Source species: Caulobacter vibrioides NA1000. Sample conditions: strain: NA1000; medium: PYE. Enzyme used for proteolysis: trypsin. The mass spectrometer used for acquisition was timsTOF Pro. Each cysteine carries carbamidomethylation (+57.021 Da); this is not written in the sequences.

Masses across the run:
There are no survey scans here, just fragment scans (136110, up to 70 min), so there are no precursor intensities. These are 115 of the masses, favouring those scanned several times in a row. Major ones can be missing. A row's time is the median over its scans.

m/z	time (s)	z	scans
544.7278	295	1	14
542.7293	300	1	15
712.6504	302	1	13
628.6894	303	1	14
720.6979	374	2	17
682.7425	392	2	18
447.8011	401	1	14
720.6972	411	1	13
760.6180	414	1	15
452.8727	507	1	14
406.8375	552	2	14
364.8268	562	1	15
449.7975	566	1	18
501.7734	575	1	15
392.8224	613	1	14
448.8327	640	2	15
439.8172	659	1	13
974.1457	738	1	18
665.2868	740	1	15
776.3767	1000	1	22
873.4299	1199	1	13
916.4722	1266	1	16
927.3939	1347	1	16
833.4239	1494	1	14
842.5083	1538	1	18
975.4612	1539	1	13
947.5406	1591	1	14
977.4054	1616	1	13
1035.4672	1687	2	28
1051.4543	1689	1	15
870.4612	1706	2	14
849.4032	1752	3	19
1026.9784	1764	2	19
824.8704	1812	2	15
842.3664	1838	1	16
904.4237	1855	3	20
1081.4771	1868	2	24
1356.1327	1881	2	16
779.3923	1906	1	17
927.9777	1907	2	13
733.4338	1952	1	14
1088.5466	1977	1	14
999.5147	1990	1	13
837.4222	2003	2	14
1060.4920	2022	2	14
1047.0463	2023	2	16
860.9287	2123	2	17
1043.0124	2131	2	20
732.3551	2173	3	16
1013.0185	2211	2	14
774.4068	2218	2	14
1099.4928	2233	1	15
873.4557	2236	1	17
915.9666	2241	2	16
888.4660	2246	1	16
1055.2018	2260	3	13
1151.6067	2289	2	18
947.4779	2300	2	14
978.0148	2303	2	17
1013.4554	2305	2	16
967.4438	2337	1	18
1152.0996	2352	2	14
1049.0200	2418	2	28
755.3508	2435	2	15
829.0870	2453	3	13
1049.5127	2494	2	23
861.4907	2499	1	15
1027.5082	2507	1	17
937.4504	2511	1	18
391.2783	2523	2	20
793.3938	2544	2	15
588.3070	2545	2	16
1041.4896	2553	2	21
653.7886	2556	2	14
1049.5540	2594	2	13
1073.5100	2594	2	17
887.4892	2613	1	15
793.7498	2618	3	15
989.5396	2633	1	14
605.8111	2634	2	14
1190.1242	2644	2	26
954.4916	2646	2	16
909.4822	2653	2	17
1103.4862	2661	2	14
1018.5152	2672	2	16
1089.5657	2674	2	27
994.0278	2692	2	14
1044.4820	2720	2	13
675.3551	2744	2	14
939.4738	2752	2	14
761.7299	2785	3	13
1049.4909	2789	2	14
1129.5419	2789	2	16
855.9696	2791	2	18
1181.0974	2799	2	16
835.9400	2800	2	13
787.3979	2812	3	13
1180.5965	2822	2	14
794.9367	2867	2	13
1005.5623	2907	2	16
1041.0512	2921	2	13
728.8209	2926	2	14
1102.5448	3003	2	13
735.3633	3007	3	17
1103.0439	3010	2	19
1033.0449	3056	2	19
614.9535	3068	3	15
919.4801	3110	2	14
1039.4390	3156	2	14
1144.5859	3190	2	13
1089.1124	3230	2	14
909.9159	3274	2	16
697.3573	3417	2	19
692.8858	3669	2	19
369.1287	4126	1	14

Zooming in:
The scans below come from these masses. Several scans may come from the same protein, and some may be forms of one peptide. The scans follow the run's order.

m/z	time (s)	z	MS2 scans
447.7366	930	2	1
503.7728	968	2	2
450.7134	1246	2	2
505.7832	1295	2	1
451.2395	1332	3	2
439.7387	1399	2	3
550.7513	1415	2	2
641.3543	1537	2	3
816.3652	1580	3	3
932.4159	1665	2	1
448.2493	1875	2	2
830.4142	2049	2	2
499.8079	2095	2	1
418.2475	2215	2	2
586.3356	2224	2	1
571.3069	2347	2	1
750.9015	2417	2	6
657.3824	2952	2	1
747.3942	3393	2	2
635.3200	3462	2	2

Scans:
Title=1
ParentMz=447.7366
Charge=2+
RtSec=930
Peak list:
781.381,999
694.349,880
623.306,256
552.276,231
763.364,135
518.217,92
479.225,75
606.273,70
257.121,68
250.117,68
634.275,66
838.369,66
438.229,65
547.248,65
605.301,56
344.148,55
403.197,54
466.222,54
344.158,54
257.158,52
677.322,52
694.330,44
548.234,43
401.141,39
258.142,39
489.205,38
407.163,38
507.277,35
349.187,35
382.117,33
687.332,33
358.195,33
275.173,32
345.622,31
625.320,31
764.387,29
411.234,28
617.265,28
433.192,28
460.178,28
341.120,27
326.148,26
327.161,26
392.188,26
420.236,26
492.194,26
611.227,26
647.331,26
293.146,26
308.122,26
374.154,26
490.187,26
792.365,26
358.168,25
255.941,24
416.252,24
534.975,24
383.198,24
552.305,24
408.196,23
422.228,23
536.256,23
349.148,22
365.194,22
Best hit: ISAANYQK (99%)
From: GT1-family glycosyltransferase (CCNA_00469, A0A0H3C3T2)
Annotated peaks: y7 (781.381), y6 (694.349), y5 (623.306), y4 (552.276), y7-H2O (763.364), int(AAN) (257.121), y3 (438.229), y2-H2O (257.158), y6-NH3 (677.322), y2-NH3 (258.142), y2 (275.173), int(ANY) (349.148)

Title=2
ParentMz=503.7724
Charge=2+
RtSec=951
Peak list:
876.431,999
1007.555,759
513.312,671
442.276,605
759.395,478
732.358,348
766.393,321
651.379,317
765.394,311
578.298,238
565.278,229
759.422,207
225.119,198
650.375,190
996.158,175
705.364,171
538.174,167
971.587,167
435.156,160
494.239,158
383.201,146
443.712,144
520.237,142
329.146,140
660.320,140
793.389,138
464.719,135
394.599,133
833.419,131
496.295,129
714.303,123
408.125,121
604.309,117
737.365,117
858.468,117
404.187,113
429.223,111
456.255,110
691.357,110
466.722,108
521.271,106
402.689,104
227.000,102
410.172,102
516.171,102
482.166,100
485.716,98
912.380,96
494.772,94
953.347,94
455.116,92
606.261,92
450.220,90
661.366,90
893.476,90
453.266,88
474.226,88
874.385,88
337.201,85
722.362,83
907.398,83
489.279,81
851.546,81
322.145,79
Best hit: LQDHAPAVR (99%)
From: DNA-binding transcriptional regulator NtrC (ntrC, A0A0H3C8A1)
Annotated peaks: y8-NH3 (876.431), y5 (513.312), y4 (442.276), y7 (765.394), b5 (565.278), y6 (650.375), b4 (494.239), y7(2+) (383.201), y5-NH3 (496.295), p-H2O(2+) (494.772), y8 (893.476)

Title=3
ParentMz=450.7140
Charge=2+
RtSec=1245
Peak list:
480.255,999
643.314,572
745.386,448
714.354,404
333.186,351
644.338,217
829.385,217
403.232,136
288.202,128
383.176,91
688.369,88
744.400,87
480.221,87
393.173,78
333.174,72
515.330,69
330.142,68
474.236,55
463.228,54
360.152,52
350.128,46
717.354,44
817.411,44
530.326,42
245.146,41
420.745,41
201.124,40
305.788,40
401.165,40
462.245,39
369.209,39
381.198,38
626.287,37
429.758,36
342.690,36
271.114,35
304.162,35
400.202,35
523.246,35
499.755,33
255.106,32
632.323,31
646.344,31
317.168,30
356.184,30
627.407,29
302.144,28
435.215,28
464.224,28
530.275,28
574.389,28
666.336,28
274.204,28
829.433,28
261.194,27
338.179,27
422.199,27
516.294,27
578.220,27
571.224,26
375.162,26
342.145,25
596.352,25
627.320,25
Best hit: ADAYFASR (99%)
From: Pyridoxine/pyridoxamine 5'-phosphate oxidase (pdxH, B8H292)
Annotated peaks: y4 (480.255), y5 (643.314), y6 (714.354), y3 (333.186), y7 (829.385), y4-NH3 (463.228), y4-H2O (462.245), y5-NH3 (626.287)

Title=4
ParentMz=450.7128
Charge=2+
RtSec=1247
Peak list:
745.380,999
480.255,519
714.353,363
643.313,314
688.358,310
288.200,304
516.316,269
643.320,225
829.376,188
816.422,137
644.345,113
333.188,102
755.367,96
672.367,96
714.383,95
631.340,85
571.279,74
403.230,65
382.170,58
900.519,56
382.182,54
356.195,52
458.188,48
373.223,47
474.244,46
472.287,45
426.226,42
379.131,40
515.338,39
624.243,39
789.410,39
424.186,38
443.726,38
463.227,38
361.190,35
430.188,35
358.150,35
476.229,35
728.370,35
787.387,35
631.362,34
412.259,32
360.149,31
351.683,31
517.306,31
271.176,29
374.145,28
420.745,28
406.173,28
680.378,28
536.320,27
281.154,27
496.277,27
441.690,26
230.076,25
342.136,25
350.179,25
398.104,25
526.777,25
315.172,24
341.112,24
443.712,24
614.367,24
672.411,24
The same precursor as scan 3 and at about the same time. Recurring here: scan 3's y3, y4, y5, y6 and y7.
Best hit: ADAYFASR (99%)
From: Pyridoxine/pyridoxamine 5'-phosphate oxidase (pdxH, B8H292)
Annotated peaks: y4 (480.255), y6 (714.353), y5 (643.320), y7 (829.376), y3 (333.188), y4-NH3 (463.227), y3-H2O (315.172)

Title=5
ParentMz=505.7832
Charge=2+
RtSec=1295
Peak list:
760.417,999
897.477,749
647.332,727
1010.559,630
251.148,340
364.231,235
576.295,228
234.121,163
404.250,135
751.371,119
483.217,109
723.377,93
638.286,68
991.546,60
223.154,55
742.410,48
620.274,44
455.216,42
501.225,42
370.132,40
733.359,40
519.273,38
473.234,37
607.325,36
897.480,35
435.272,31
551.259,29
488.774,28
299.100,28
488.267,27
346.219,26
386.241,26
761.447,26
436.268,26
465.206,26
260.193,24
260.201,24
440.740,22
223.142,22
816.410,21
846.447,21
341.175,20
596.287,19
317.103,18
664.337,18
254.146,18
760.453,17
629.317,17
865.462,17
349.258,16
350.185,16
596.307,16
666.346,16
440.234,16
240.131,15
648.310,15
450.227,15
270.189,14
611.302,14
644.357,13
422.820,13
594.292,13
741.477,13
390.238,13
Best hit: LHIAGDGSLK (99%)
From: GT1-family glycosyltransferase (CCNA_00469, A0A0H3C3T2)
Annotated peaks: y8 (760.417), y9 (897.477), y7 (647.332), p (1010.559), b2 (251.148), b3 (364.231), y6 (576.295), y4 (404.250), b8 (751.371), a8 (723.377), a2 (223.154), y8-H2O (742.410), b8-H2O (733.359), y5 (519.273), b6 (607.325), b4 (435.272), b3-H2O (346.219), y4-H2O (386.241), y2 (260.201), b9-H2O (846.447), b7 (664.337), y7-H2O (629.317), y9-H2O(2+) (440.234)

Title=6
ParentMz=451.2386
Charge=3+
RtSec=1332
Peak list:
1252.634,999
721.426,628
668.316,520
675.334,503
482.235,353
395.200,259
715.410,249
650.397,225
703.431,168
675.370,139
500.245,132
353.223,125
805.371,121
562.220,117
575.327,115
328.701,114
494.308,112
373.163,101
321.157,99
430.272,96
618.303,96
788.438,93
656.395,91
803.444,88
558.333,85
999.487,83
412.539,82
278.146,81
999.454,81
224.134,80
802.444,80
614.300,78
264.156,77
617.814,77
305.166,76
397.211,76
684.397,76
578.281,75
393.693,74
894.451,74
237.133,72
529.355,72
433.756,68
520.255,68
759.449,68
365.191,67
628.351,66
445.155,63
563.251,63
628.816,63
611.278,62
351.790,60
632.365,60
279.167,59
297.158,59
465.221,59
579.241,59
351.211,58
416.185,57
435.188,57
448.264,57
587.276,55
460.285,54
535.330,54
Best hit: VPRPPHWSGYR (99%)
From: Pyridoxine/pyridoxamine 5'-phosphate oxidase (pdxH, B8H292)
Annotated peaks: y10 (1252.634), y5 (668.316), y4 (482.235), y3 (395.200), y8(2+) (500.245), b3 (353.223), y6 (805.371), y2-NH3 (321.157), y10-NH3(2+) (618.303), a6 (656.395), y8 (999.487), y10-H2O(2+) (617.814), b6 (684.397), int(PRPP) (448.264)

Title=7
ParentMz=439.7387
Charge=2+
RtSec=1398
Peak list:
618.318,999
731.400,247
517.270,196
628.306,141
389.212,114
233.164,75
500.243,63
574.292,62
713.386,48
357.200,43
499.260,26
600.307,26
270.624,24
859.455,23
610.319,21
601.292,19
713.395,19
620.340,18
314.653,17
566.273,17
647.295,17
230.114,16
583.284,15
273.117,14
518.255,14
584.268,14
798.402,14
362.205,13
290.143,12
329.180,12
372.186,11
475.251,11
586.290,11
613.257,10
Best hit: FLTQVDR (99%)
From: GT1-family glycosyltransferase (CCNA_00469, A0A0H3C3T2)
Annotated peaks: y5 (618.318), y6 (731.400), y4 (517.270), y3 (389.212), a2 (233.164), y4-NH3 (500.243), y6-H2O(2+) (357.200), y4-H2O (499.260), y5-H2O (600.307), y5-NH3 (601.292), y6-H2O (713.395), int(TQ) (230.114), y2-NH3 (273.117), b3 (362.205), y2 (290.143), int(TQV) (329.180), y3-NH3 (372.186)

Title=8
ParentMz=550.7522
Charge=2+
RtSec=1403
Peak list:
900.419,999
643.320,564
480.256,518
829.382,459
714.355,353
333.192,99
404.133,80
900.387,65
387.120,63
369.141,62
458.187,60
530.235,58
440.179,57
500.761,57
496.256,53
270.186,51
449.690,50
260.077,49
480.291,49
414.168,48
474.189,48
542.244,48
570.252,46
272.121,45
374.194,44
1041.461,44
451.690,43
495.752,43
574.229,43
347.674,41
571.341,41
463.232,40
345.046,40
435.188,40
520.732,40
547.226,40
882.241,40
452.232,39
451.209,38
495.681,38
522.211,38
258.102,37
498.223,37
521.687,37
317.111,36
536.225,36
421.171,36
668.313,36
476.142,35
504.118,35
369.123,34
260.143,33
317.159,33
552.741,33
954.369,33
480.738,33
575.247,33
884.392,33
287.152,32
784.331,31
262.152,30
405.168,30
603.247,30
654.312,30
Relative to scan 3, the neutral mass is about 200.08 Da heavier. Shared peaks include scan 3's y3, y4, y5, y6 and y7.
Best hit: AEADAYFASR (99%)
From: Pyridoxine/pyridoxamine 5'-phosphate oxidase (pdxH, B8H292)
Annotated peaks: y8 (900.419), y5 (643.320), y4 (480.256), y7 (829.382), y6 (714.355), y3 (333.192), b4-H2O (369.141), b5 (458.187), b5-H2O (440.179), p-NH3(2+) (542.244), b3 (272.121), y4-NH3 (463.232), int(ADAY) (421.171), y2 (262.152)

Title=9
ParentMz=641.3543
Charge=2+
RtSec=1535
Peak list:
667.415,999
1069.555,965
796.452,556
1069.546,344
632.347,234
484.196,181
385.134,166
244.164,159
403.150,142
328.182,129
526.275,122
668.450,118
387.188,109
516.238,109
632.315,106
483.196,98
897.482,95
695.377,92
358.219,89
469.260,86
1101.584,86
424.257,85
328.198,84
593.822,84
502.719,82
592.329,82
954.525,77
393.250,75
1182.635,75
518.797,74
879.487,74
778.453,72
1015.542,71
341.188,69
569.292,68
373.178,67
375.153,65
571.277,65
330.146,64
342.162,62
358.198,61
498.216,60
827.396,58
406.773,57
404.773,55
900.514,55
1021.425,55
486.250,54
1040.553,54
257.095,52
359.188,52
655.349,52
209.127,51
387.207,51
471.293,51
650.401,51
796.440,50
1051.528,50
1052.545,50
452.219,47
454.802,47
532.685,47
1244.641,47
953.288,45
Best hit: VIDGTEPVINPK (99%)
From: DNA-binding transcriptional regulator NtrC (ntrC, A0A0H3C8A1)
Annotated peaks: y6 (667.415), y10 (1069.555), y7 (796.452), p-H2O(2+) (632.347), y2 (244.164), b3 (328.182), y10-H2O(2+) (526.275), int(IDGT) (387.188), y9-NH3(2+) (469.260), int(PVIN) (424.257), y9 (954.525), y11 (1182.635), y8-H2O (879.487), y7-H2O (778.453), y3-NH3 (341.188), b5 (486.250), y4 (471.293), y10-H2O (1051.528), y10-NH3 (1052.545)

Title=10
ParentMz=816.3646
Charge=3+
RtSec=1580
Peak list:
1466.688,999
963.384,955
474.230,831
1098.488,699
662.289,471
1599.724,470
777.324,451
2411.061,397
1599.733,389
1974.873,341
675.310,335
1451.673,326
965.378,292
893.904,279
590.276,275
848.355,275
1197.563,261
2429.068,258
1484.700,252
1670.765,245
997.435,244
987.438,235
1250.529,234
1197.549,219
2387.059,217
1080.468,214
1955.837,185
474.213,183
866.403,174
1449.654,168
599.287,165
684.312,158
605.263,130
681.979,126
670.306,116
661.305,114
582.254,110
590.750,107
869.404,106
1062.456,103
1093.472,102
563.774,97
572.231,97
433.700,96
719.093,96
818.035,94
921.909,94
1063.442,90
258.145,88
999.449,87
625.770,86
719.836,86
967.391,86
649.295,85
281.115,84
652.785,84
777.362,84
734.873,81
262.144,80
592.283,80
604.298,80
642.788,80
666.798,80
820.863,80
Best hit: KEPNDPNAMTVSTVDADGMPDSR (99%)
From: Pyridoxine/pyridoxamine 5'-phosphate oxidase (pdxH, B8H292)
Annotated peaks: b14-H2O (1466.688), y9 (963.384), y4 (474.230), b10 (1098.488), y6 (662.289), y7 (777.324), b15 (1599.733), y13(2+) (675.310), b11-H2O(2+) (590.276), y8 (848.355), b11 (1197.563), b14 (1484.700), b16 (1670.765), b9 (997.435), b19(2+) (987.438), y12 (1250.529), b10-H2O (1080.468), b19-H2O (1955.837), b8 (866.403), b11(2+) (599.287), b13-H2O(2+) (684.312), y5 (605.263), y11(2+) (582.254), y10 (1062.456), b21(2+) (1093.472), b8(2+) (433.700), b18(2+) (921.909), b2 (258.145), y12(2+) (625.770), b7-H2O (777.362), b12(2+) (642.788), y13-NH3(2+) (666.798)

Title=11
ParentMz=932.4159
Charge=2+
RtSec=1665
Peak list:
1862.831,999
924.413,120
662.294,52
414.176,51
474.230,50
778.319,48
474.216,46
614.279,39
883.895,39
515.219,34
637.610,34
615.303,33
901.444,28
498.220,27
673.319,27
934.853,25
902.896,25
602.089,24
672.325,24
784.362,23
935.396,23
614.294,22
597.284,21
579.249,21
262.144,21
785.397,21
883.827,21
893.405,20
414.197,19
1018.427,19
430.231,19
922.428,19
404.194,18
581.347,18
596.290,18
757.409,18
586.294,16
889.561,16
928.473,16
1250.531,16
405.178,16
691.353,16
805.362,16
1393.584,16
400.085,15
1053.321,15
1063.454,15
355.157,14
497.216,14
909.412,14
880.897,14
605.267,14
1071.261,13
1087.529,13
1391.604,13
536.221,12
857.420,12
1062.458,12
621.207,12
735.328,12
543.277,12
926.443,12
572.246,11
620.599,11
Relative to scan 10, the neutral mass is about 583.25 Da lighter. The peaks in common include that scan's y4, y5, y6, y10 and y12. Moved by the same mass: scan 10's b9 to 414.176 (b4 here), b11 to 614.294 (b6 here), b14 to 901.444 (b9 here), b16 to 1087.529 (b11 here).
Best hit: PNAMTVSTVDADGMPDSR (99%)
From: Pyridoxine/pyridoxamine 5'-phosphate oxidase (pdxH, B8H292)
Annotated peaks: y6 (662.294), b4 (414.176), y4 (474.230), y17(2+) (883.895), b5 (515.219), b9 (901.444), b8-H2O (784.362), b6 (614.294), b6-H2O (596.290), y12 (1250.531), y10 M+1 (1063.454), b5-H2O (497.216), y5 (605.267), b11 (1087.529), y10 (1062.458)

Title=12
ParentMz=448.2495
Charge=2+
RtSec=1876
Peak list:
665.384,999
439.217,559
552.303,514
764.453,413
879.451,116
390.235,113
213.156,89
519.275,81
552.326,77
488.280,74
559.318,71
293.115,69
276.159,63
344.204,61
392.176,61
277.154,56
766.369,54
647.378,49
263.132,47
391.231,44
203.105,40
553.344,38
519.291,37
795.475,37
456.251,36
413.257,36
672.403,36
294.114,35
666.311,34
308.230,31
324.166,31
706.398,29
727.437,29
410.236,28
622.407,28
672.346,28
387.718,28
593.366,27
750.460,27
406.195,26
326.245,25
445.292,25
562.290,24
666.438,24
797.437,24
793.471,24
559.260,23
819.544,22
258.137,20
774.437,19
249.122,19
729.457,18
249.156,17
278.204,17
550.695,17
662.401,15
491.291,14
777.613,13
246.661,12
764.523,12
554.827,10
Best hit: MVLLYEK (99%)
From: GT1-family glycosyltransferase (CCNA_00469, A0A0H3C3T2)
Annotated peaks: y5 (665.384), y3 (439.217), y4 (552.303), y6 (764.453), int(YE) (293.115), y2 (276.159), b3 (344.204), int(LY) (277.154), y5-H2O (647.378), int(LYE) (406.195), int(VLL) (326.245)

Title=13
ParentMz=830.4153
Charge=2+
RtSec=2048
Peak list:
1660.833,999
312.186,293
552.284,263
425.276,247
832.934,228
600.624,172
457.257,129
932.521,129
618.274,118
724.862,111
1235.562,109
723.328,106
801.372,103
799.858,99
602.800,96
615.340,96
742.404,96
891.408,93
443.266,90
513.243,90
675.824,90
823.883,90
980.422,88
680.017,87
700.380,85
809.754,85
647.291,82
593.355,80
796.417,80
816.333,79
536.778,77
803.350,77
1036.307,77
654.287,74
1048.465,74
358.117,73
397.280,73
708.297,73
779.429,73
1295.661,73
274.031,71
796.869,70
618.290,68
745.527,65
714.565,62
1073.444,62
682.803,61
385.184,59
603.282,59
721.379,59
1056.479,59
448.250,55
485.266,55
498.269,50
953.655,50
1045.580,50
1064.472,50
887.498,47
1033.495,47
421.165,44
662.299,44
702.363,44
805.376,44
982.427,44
Best hit: PTLIPASPSEDDYVR (40%)
From: Pyridoxine/pyridoxamine 5'-phosphate oxidase (pdxH, B8H292), if the peptide is right
Annotated peaks: b3 (312.186), y4 (552.284), b4 (425.276), y11(2+) (618.274), y11 (1235.562), y8 (980.422), b6 (593.355), a4 (397.280)

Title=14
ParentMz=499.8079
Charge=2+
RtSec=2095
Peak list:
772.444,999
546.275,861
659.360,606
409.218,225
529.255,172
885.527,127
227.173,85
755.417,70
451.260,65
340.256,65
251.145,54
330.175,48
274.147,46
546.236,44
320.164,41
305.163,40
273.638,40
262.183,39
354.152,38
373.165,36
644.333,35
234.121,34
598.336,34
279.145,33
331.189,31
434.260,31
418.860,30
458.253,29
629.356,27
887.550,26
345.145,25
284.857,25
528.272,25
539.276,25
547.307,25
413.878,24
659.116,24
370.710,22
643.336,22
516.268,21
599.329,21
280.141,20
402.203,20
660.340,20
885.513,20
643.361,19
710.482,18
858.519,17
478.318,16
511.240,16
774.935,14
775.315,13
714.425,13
Best hit: LLLIHSFR (99%)
From: GT1-family glycosyltransferase (CCNA_00469, A0A0H3C3T2)
Annotated peaks: y6 (772.444), y4 (546.275), y5 (659.360), y3 (409.218), y4-NH3 (529.255), y7 (885.527), b2 (227.173), y6-NH3 (755.417), b3 (340.256), y2-NH3 (305.163), y4(2+) (273.638), y7-H2O(2+) (434.260), y4-H2O (528.272)

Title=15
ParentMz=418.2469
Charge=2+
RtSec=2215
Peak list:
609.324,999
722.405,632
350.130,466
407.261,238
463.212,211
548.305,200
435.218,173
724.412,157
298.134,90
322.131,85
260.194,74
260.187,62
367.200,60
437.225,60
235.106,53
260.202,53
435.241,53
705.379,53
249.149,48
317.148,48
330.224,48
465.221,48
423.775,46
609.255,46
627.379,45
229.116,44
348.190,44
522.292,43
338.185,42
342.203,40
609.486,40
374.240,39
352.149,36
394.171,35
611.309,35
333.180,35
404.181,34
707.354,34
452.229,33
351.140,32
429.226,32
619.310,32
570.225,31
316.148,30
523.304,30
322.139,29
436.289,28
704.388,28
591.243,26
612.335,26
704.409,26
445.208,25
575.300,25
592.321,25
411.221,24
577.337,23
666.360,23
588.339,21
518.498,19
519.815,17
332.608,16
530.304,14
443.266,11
Best hit: ILSDFLK (99%)
From: GT1-family glycosyltransferase (CCNA_00469, A0A0H3C3T2)
Annotated peaks: y5 (609.324), y6 (722.405), int(SDF) (350.130), y3 (407.261), int(LSDF) (463.212), y2 (260.194), y6-NH3 (705.379), y4 (522.292), b4 (429.226), int(LSD) (316.148), y6-H2O (704.388), b4-H2O (411.221)

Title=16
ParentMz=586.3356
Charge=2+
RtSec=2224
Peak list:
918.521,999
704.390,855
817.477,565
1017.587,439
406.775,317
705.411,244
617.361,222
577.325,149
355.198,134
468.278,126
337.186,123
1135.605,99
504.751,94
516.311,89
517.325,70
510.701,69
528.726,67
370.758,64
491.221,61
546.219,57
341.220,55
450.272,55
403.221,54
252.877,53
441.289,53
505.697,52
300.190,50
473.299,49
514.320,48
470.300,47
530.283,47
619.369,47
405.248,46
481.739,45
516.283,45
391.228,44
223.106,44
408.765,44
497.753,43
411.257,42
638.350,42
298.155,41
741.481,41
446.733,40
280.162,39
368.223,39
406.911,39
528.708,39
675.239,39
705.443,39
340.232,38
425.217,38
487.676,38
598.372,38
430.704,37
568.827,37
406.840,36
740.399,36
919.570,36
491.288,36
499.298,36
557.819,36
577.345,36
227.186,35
Best hit: GPVTLSTLVER (99%)
From: DNA-binding transcriptional regulator NtrC (ntrC, A0A0H3C8A1)
Annotated peaks: y8 (918.521), y6 (704.390), y7 (817.477), y9 (1017.587), y5 (617.361), p-H2O(2+) (577.325), b4 (355.198), b5 (468.278), b4-H2O (337.186), y4 (516.311), b5-H2O (450.272), int(PVTL) (411.257), b7-H2O (638.350), y10(2+) (557.819)

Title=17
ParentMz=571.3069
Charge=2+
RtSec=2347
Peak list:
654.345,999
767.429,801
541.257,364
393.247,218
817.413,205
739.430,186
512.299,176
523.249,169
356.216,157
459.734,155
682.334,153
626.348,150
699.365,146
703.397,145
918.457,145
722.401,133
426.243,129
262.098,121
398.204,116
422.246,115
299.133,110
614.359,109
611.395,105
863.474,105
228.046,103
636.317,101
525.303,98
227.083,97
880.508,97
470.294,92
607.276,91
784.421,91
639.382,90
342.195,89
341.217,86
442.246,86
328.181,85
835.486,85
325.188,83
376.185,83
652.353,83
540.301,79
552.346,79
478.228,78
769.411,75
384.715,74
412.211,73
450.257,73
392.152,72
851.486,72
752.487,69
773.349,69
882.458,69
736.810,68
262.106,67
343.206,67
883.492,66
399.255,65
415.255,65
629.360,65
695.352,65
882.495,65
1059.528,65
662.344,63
Best hit: LIESPNLLNE (98%)
From: GT1-family glycosyltransferase (CCNA_00469, A0A0H3C3T2)
Annotated peaks: b6 (654.345), b7 (767.429), a7 (739.430), b3 (356.216), y6-NH3 (682.334), a6 (626.348), y6 (699.365), int(SPN) (299.133), b8-NH3 (863.474), b8 (880.508), int(NLL) (341.217), int(PNL) (325.188), b5 (540.301), y2 (262.106)

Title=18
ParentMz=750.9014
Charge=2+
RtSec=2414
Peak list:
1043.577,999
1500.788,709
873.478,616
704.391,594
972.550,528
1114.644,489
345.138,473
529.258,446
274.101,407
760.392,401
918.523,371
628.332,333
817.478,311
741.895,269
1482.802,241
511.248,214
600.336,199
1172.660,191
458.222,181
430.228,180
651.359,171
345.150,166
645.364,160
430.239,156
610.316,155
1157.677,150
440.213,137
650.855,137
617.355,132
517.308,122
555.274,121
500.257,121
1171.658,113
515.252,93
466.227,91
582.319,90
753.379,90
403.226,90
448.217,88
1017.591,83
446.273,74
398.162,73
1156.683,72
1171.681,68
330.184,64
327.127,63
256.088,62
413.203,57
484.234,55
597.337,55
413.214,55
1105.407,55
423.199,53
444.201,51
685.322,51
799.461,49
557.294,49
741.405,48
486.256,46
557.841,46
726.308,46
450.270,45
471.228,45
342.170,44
Relative to scan 16, this peptide measures about 329.13 Da heavier. Shared peaks include scan 16's y5, y6, y7, y8 and y9.
Best hit: AEEGPVTLSTLVER (99%)
From: DNA-binding transcriptional regulator NtrC (ntrC, A0A0H3C8A1)
Annotated peaks: p (1500.788), y6 (704.391), y10 (1114.644), y8 (918.523), y7 (817.478), p-H2O(2+) (741.895), y5-NH3 (600.336), y12(2+) M+1 (651.359), y12(2+) (650.855), y5 (617.355), y11 (1171.658), y3 (403.226), y9 (1017.591), y7-H2O (799.461)

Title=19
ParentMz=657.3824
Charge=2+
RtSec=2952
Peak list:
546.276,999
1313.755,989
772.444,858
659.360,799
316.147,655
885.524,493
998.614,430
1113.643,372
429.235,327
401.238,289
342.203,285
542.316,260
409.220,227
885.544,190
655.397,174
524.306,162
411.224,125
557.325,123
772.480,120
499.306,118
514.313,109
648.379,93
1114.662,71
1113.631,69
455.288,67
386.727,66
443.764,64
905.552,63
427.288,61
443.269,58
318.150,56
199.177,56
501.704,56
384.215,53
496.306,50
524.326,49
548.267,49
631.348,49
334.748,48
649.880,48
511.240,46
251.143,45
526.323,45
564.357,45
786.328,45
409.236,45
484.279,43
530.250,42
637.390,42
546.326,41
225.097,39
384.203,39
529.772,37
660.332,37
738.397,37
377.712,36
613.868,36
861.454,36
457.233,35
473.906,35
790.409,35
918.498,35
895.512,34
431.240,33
Compared with scan 14, the neutral mass is about 315.15 Da heavier. Recurring here: scan 14's y3, y4, y5, y6 and y7. Shifted by that mass: scan 14's b2 to 542.316 (b5 here), b3 to 655.397 (b6 here).
Best hit: SIDLLLIHSFR (99%)
From: GT1-family glycosyltransferase (CCNA_00469, A0A0H3C3T2)
Annotated peaks: y4 (546.276), p (1313.755), y6 (772.444), y5 (659.360), b3 (316.147), y7 (885.524), y8 (998.614), y9 (1113.643), b4 (429.235), a4 (401.238), int(IDL) (342.203), b5 (542.316), y3 (409.220), b6 (655.397), b5-H2O (524.306), b4-H2O (411.224), y9(2+) (557.325), p-H2O(2+) (648.379), int(IDLL) (455.288), y6(2+) (386.727), b8 (905.552), y7(2+) (443.269), b6-H2O (637.390), int(HS) (225.097), y10(2+) (613.868)

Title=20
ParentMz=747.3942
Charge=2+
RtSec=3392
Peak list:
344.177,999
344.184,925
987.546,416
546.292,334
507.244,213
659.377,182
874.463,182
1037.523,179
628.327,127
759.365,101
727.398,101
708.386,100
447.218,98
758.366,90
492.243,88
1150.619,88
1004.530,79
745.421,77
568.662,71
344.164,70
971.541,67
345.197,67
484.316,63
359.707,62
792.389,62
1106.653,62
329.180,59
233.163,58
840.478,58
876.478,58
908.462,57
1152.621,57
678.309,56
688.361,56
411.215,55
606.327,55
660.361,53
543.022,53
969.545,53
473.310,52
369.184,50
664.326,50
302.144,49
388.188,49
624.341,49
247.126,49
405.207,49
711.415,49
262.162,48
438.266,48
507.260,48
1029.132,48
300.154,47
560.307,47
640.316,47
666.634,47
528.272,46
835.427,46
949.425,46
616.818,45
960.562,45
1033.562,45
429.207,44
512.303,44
Best hit: FIVDAISQLYPVE (99%)
From: GT1-family glycosyltransferase (CCNA_00469, A0A0H3C3T2)
Annotated peaks: y3 (344.184), b9 (987.546), b5 (546.292), y4 (507.244), b6 (659.377), b8 (874.463), int(SQLY) (492.243), b10 (1150.619), int(ISQ) (329.180), a2 (233.163), b9-H2O (969.545), y2 (247.126), int(DAI) (300.154), b5-H2O (528.272), y7 (835.427)

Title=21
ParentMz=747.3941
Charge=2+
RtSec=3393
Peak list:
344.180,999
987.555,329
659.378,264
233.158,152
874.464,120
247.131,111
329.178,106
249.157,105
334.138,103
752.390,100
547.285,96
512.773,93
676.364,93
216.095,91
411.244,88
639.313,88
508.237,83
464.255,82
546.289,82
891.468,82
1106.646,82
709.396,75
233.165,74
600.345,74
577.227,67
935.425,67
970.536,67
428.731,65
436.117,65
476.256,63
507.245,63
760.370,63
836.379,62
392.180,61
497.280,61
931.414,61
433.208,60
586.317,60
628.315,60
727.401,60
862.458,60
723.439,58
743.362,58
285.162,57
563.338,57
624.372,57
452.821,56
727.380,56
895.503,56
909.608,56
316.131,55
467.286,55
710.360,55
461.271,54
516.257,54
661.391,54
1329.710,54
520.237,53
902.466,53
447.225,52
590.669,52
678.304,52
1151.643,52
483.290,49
The same precursor as scan 20 and at about the same time. Recurring here: that scan's b5, b6, b8, b9, y2, y3 and y4.
Best hit: FIVDAISQLYPVE (99%)
From: GT1-family glycosyltransferase (CCNA_00469, A0A0H3C3T2)
Annotated peaks: y3 (344.180), b9 (987.555), b6 (659.378), b8 (874.464), y2 (247.131), b5 (546.289), a2 (233.165), b9-NH3 (970.536), y4 (507.245), b12-NH3 (1329.710)

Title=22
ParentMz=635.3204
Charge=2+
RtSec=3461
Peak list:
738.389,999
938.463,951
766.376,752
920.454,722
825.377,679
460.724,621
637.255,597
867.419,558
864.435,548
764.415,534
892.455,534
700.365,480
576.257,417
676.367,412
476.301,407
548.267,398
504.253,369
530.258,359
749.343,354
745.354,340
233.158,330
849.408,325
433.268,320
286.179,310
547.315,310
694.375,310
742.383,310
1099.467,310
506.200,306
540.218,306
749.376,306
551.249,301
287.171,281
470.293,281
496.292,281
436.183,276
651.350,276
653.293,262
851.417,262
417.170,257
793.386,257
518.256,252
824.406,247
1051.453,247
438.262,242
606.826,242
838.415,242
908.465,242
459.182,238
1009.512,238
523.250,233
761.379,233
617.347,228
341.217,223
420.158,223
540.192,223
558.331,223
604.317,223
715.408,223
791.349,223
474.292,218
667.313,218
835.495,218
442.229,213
Best hit: GLGYDFITALAE (85%)
From: GT1-family glycosyltransferase (CCNA_00469, A0A0H3C3T2)
Annotated peaks: b9 (938.463), b7 (766.376), b9-H2O (920.454), b8 (867.419), y7 (764.415), b8-H2O (849.408), b6 (653.293), y6 (617.347)

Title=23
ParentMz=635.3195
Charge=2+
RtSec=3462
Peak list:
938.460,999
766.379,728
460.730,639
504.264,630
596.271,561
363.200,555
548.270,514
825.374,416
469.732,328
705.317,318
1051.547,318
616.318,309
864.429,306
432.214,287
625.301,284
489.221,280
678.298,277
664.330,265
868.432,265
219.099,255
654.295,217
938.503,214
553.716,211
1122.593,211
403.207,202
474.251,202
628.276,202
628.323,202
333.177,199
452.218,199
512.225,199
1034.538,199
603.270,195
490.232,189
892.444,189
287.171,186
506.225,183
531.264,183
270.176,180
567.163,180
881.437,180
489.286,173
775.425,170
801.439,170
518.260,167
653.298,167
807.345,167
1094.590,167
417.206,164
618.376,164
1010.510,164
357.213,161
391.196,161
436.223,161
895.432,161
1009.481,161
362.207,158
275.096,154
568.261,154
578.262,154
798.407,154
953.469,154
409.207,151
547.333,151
The same precursor as scan 22 and at about the same time. Recurring here: that scan's b6, b7 and b9.
Best hit: GLGYDFITALAE (99%)
From: GT1-family glycosyltransferase (CCNA_00469, A0A0H3C3T2)
Annotated peaks: b9 (938.460), b7 (766.379), y5 (504.264), a4 (363.200), b10 (1051.547), a6 (625.301), y2 (219.099), b11 (1122.593), b5 (506.225), b6 (653.298), a11 (1094.590), int(TALA) (357.213), b4 (391.196), int(FIT) (362.207)

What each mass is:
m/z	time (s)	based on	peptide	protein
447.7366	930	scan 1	ISAANYQK	GT1-family glycosyltransferase (A0A0H3C3T2)
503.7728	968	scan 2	LQDHAPAVR	ntrC
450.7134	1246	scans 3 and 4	ADAYFASR	pdxH
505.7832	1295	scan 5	LHIAGDGSLK	GT1-family glycosyltransferase (A0A0H3C3T2)
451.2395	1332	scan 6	VPRPPHWSGYR	pdxH
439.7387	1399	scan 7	FLTQVDR	GT1-family glycosyltransferase (A0A0H3C3T2)
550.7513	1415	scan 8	AEADAYFASR	pdxH
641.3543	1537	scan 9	VIDGTEPVINPK	ntrC
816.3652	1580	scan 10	KEPNDPNAMTVSTVDADGMPDSR	pdxH
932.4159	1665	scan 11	PNAMTVSTVDADGMPDSR	pdxH
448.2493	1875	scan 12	MVLLYEK	GT1-family glycosyltransferase (A0A0H3C3T2)
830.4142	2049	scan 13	PTLIPASPSEDDYVR (only a guess)	pdxH, if the peptide is right
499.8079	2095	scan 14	LLLIHSFR	GT1-family glycosyltransferase (A0A0H3C3T2)
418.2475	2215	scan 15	ILSDFLK	GT1-family glycosyltransferase (A0A0H3C3T2)
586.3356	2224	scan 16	GPVTLSTLVER	ntrC
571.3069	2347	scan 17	LIESPNLLNE	GT1-family glycosyltransferase (A0A0H3C3T2)
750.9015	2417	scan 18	AEEGPVTLSTLVER	ntrC
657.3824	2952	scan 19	SIDLLLIHSFR	GT1-family glycosyltransferase (A0A0H3C3T2)
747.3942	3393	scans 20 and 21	FIVDAISQLYPVE	GT1-family glycosyltransferase (A0A0H3C3T2)
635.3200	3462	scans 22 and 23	GLGYDFITALAE	GT1-family glycosyltransferase (A0A0H3C3T2)

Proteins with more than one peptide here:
- Scans 1, 5, 7, 12, 14, 15, 17, 19, 20, 21, 22 and 23: 10 peptides of GT1-family glycosyltransferase (CCNA_00469, A0A0H3C3T2). These scans cover residues 20-27, 87-93, 104-126, 244-266, 289-295, 359-368 and 392-398 of its 407 residues.
- Scans 2, 9, 16 and 18: 4 peptides of DNA-binding transcriptional regulator NtrC (ntrC, A0A0H3C8A1). These scans cover residues 251-262 and 379-401 of its 473 residues.
- Scans 3, 4, 6, 8, 10 and 11: 5 peptides of Pyridoxine/pyridoxamine 5'-phosphate oxidase (pdxH, B8H292). These scans cover residues 49-71, 128-137 and 176-186 of its 222 residues. Scan 13 may belong here too.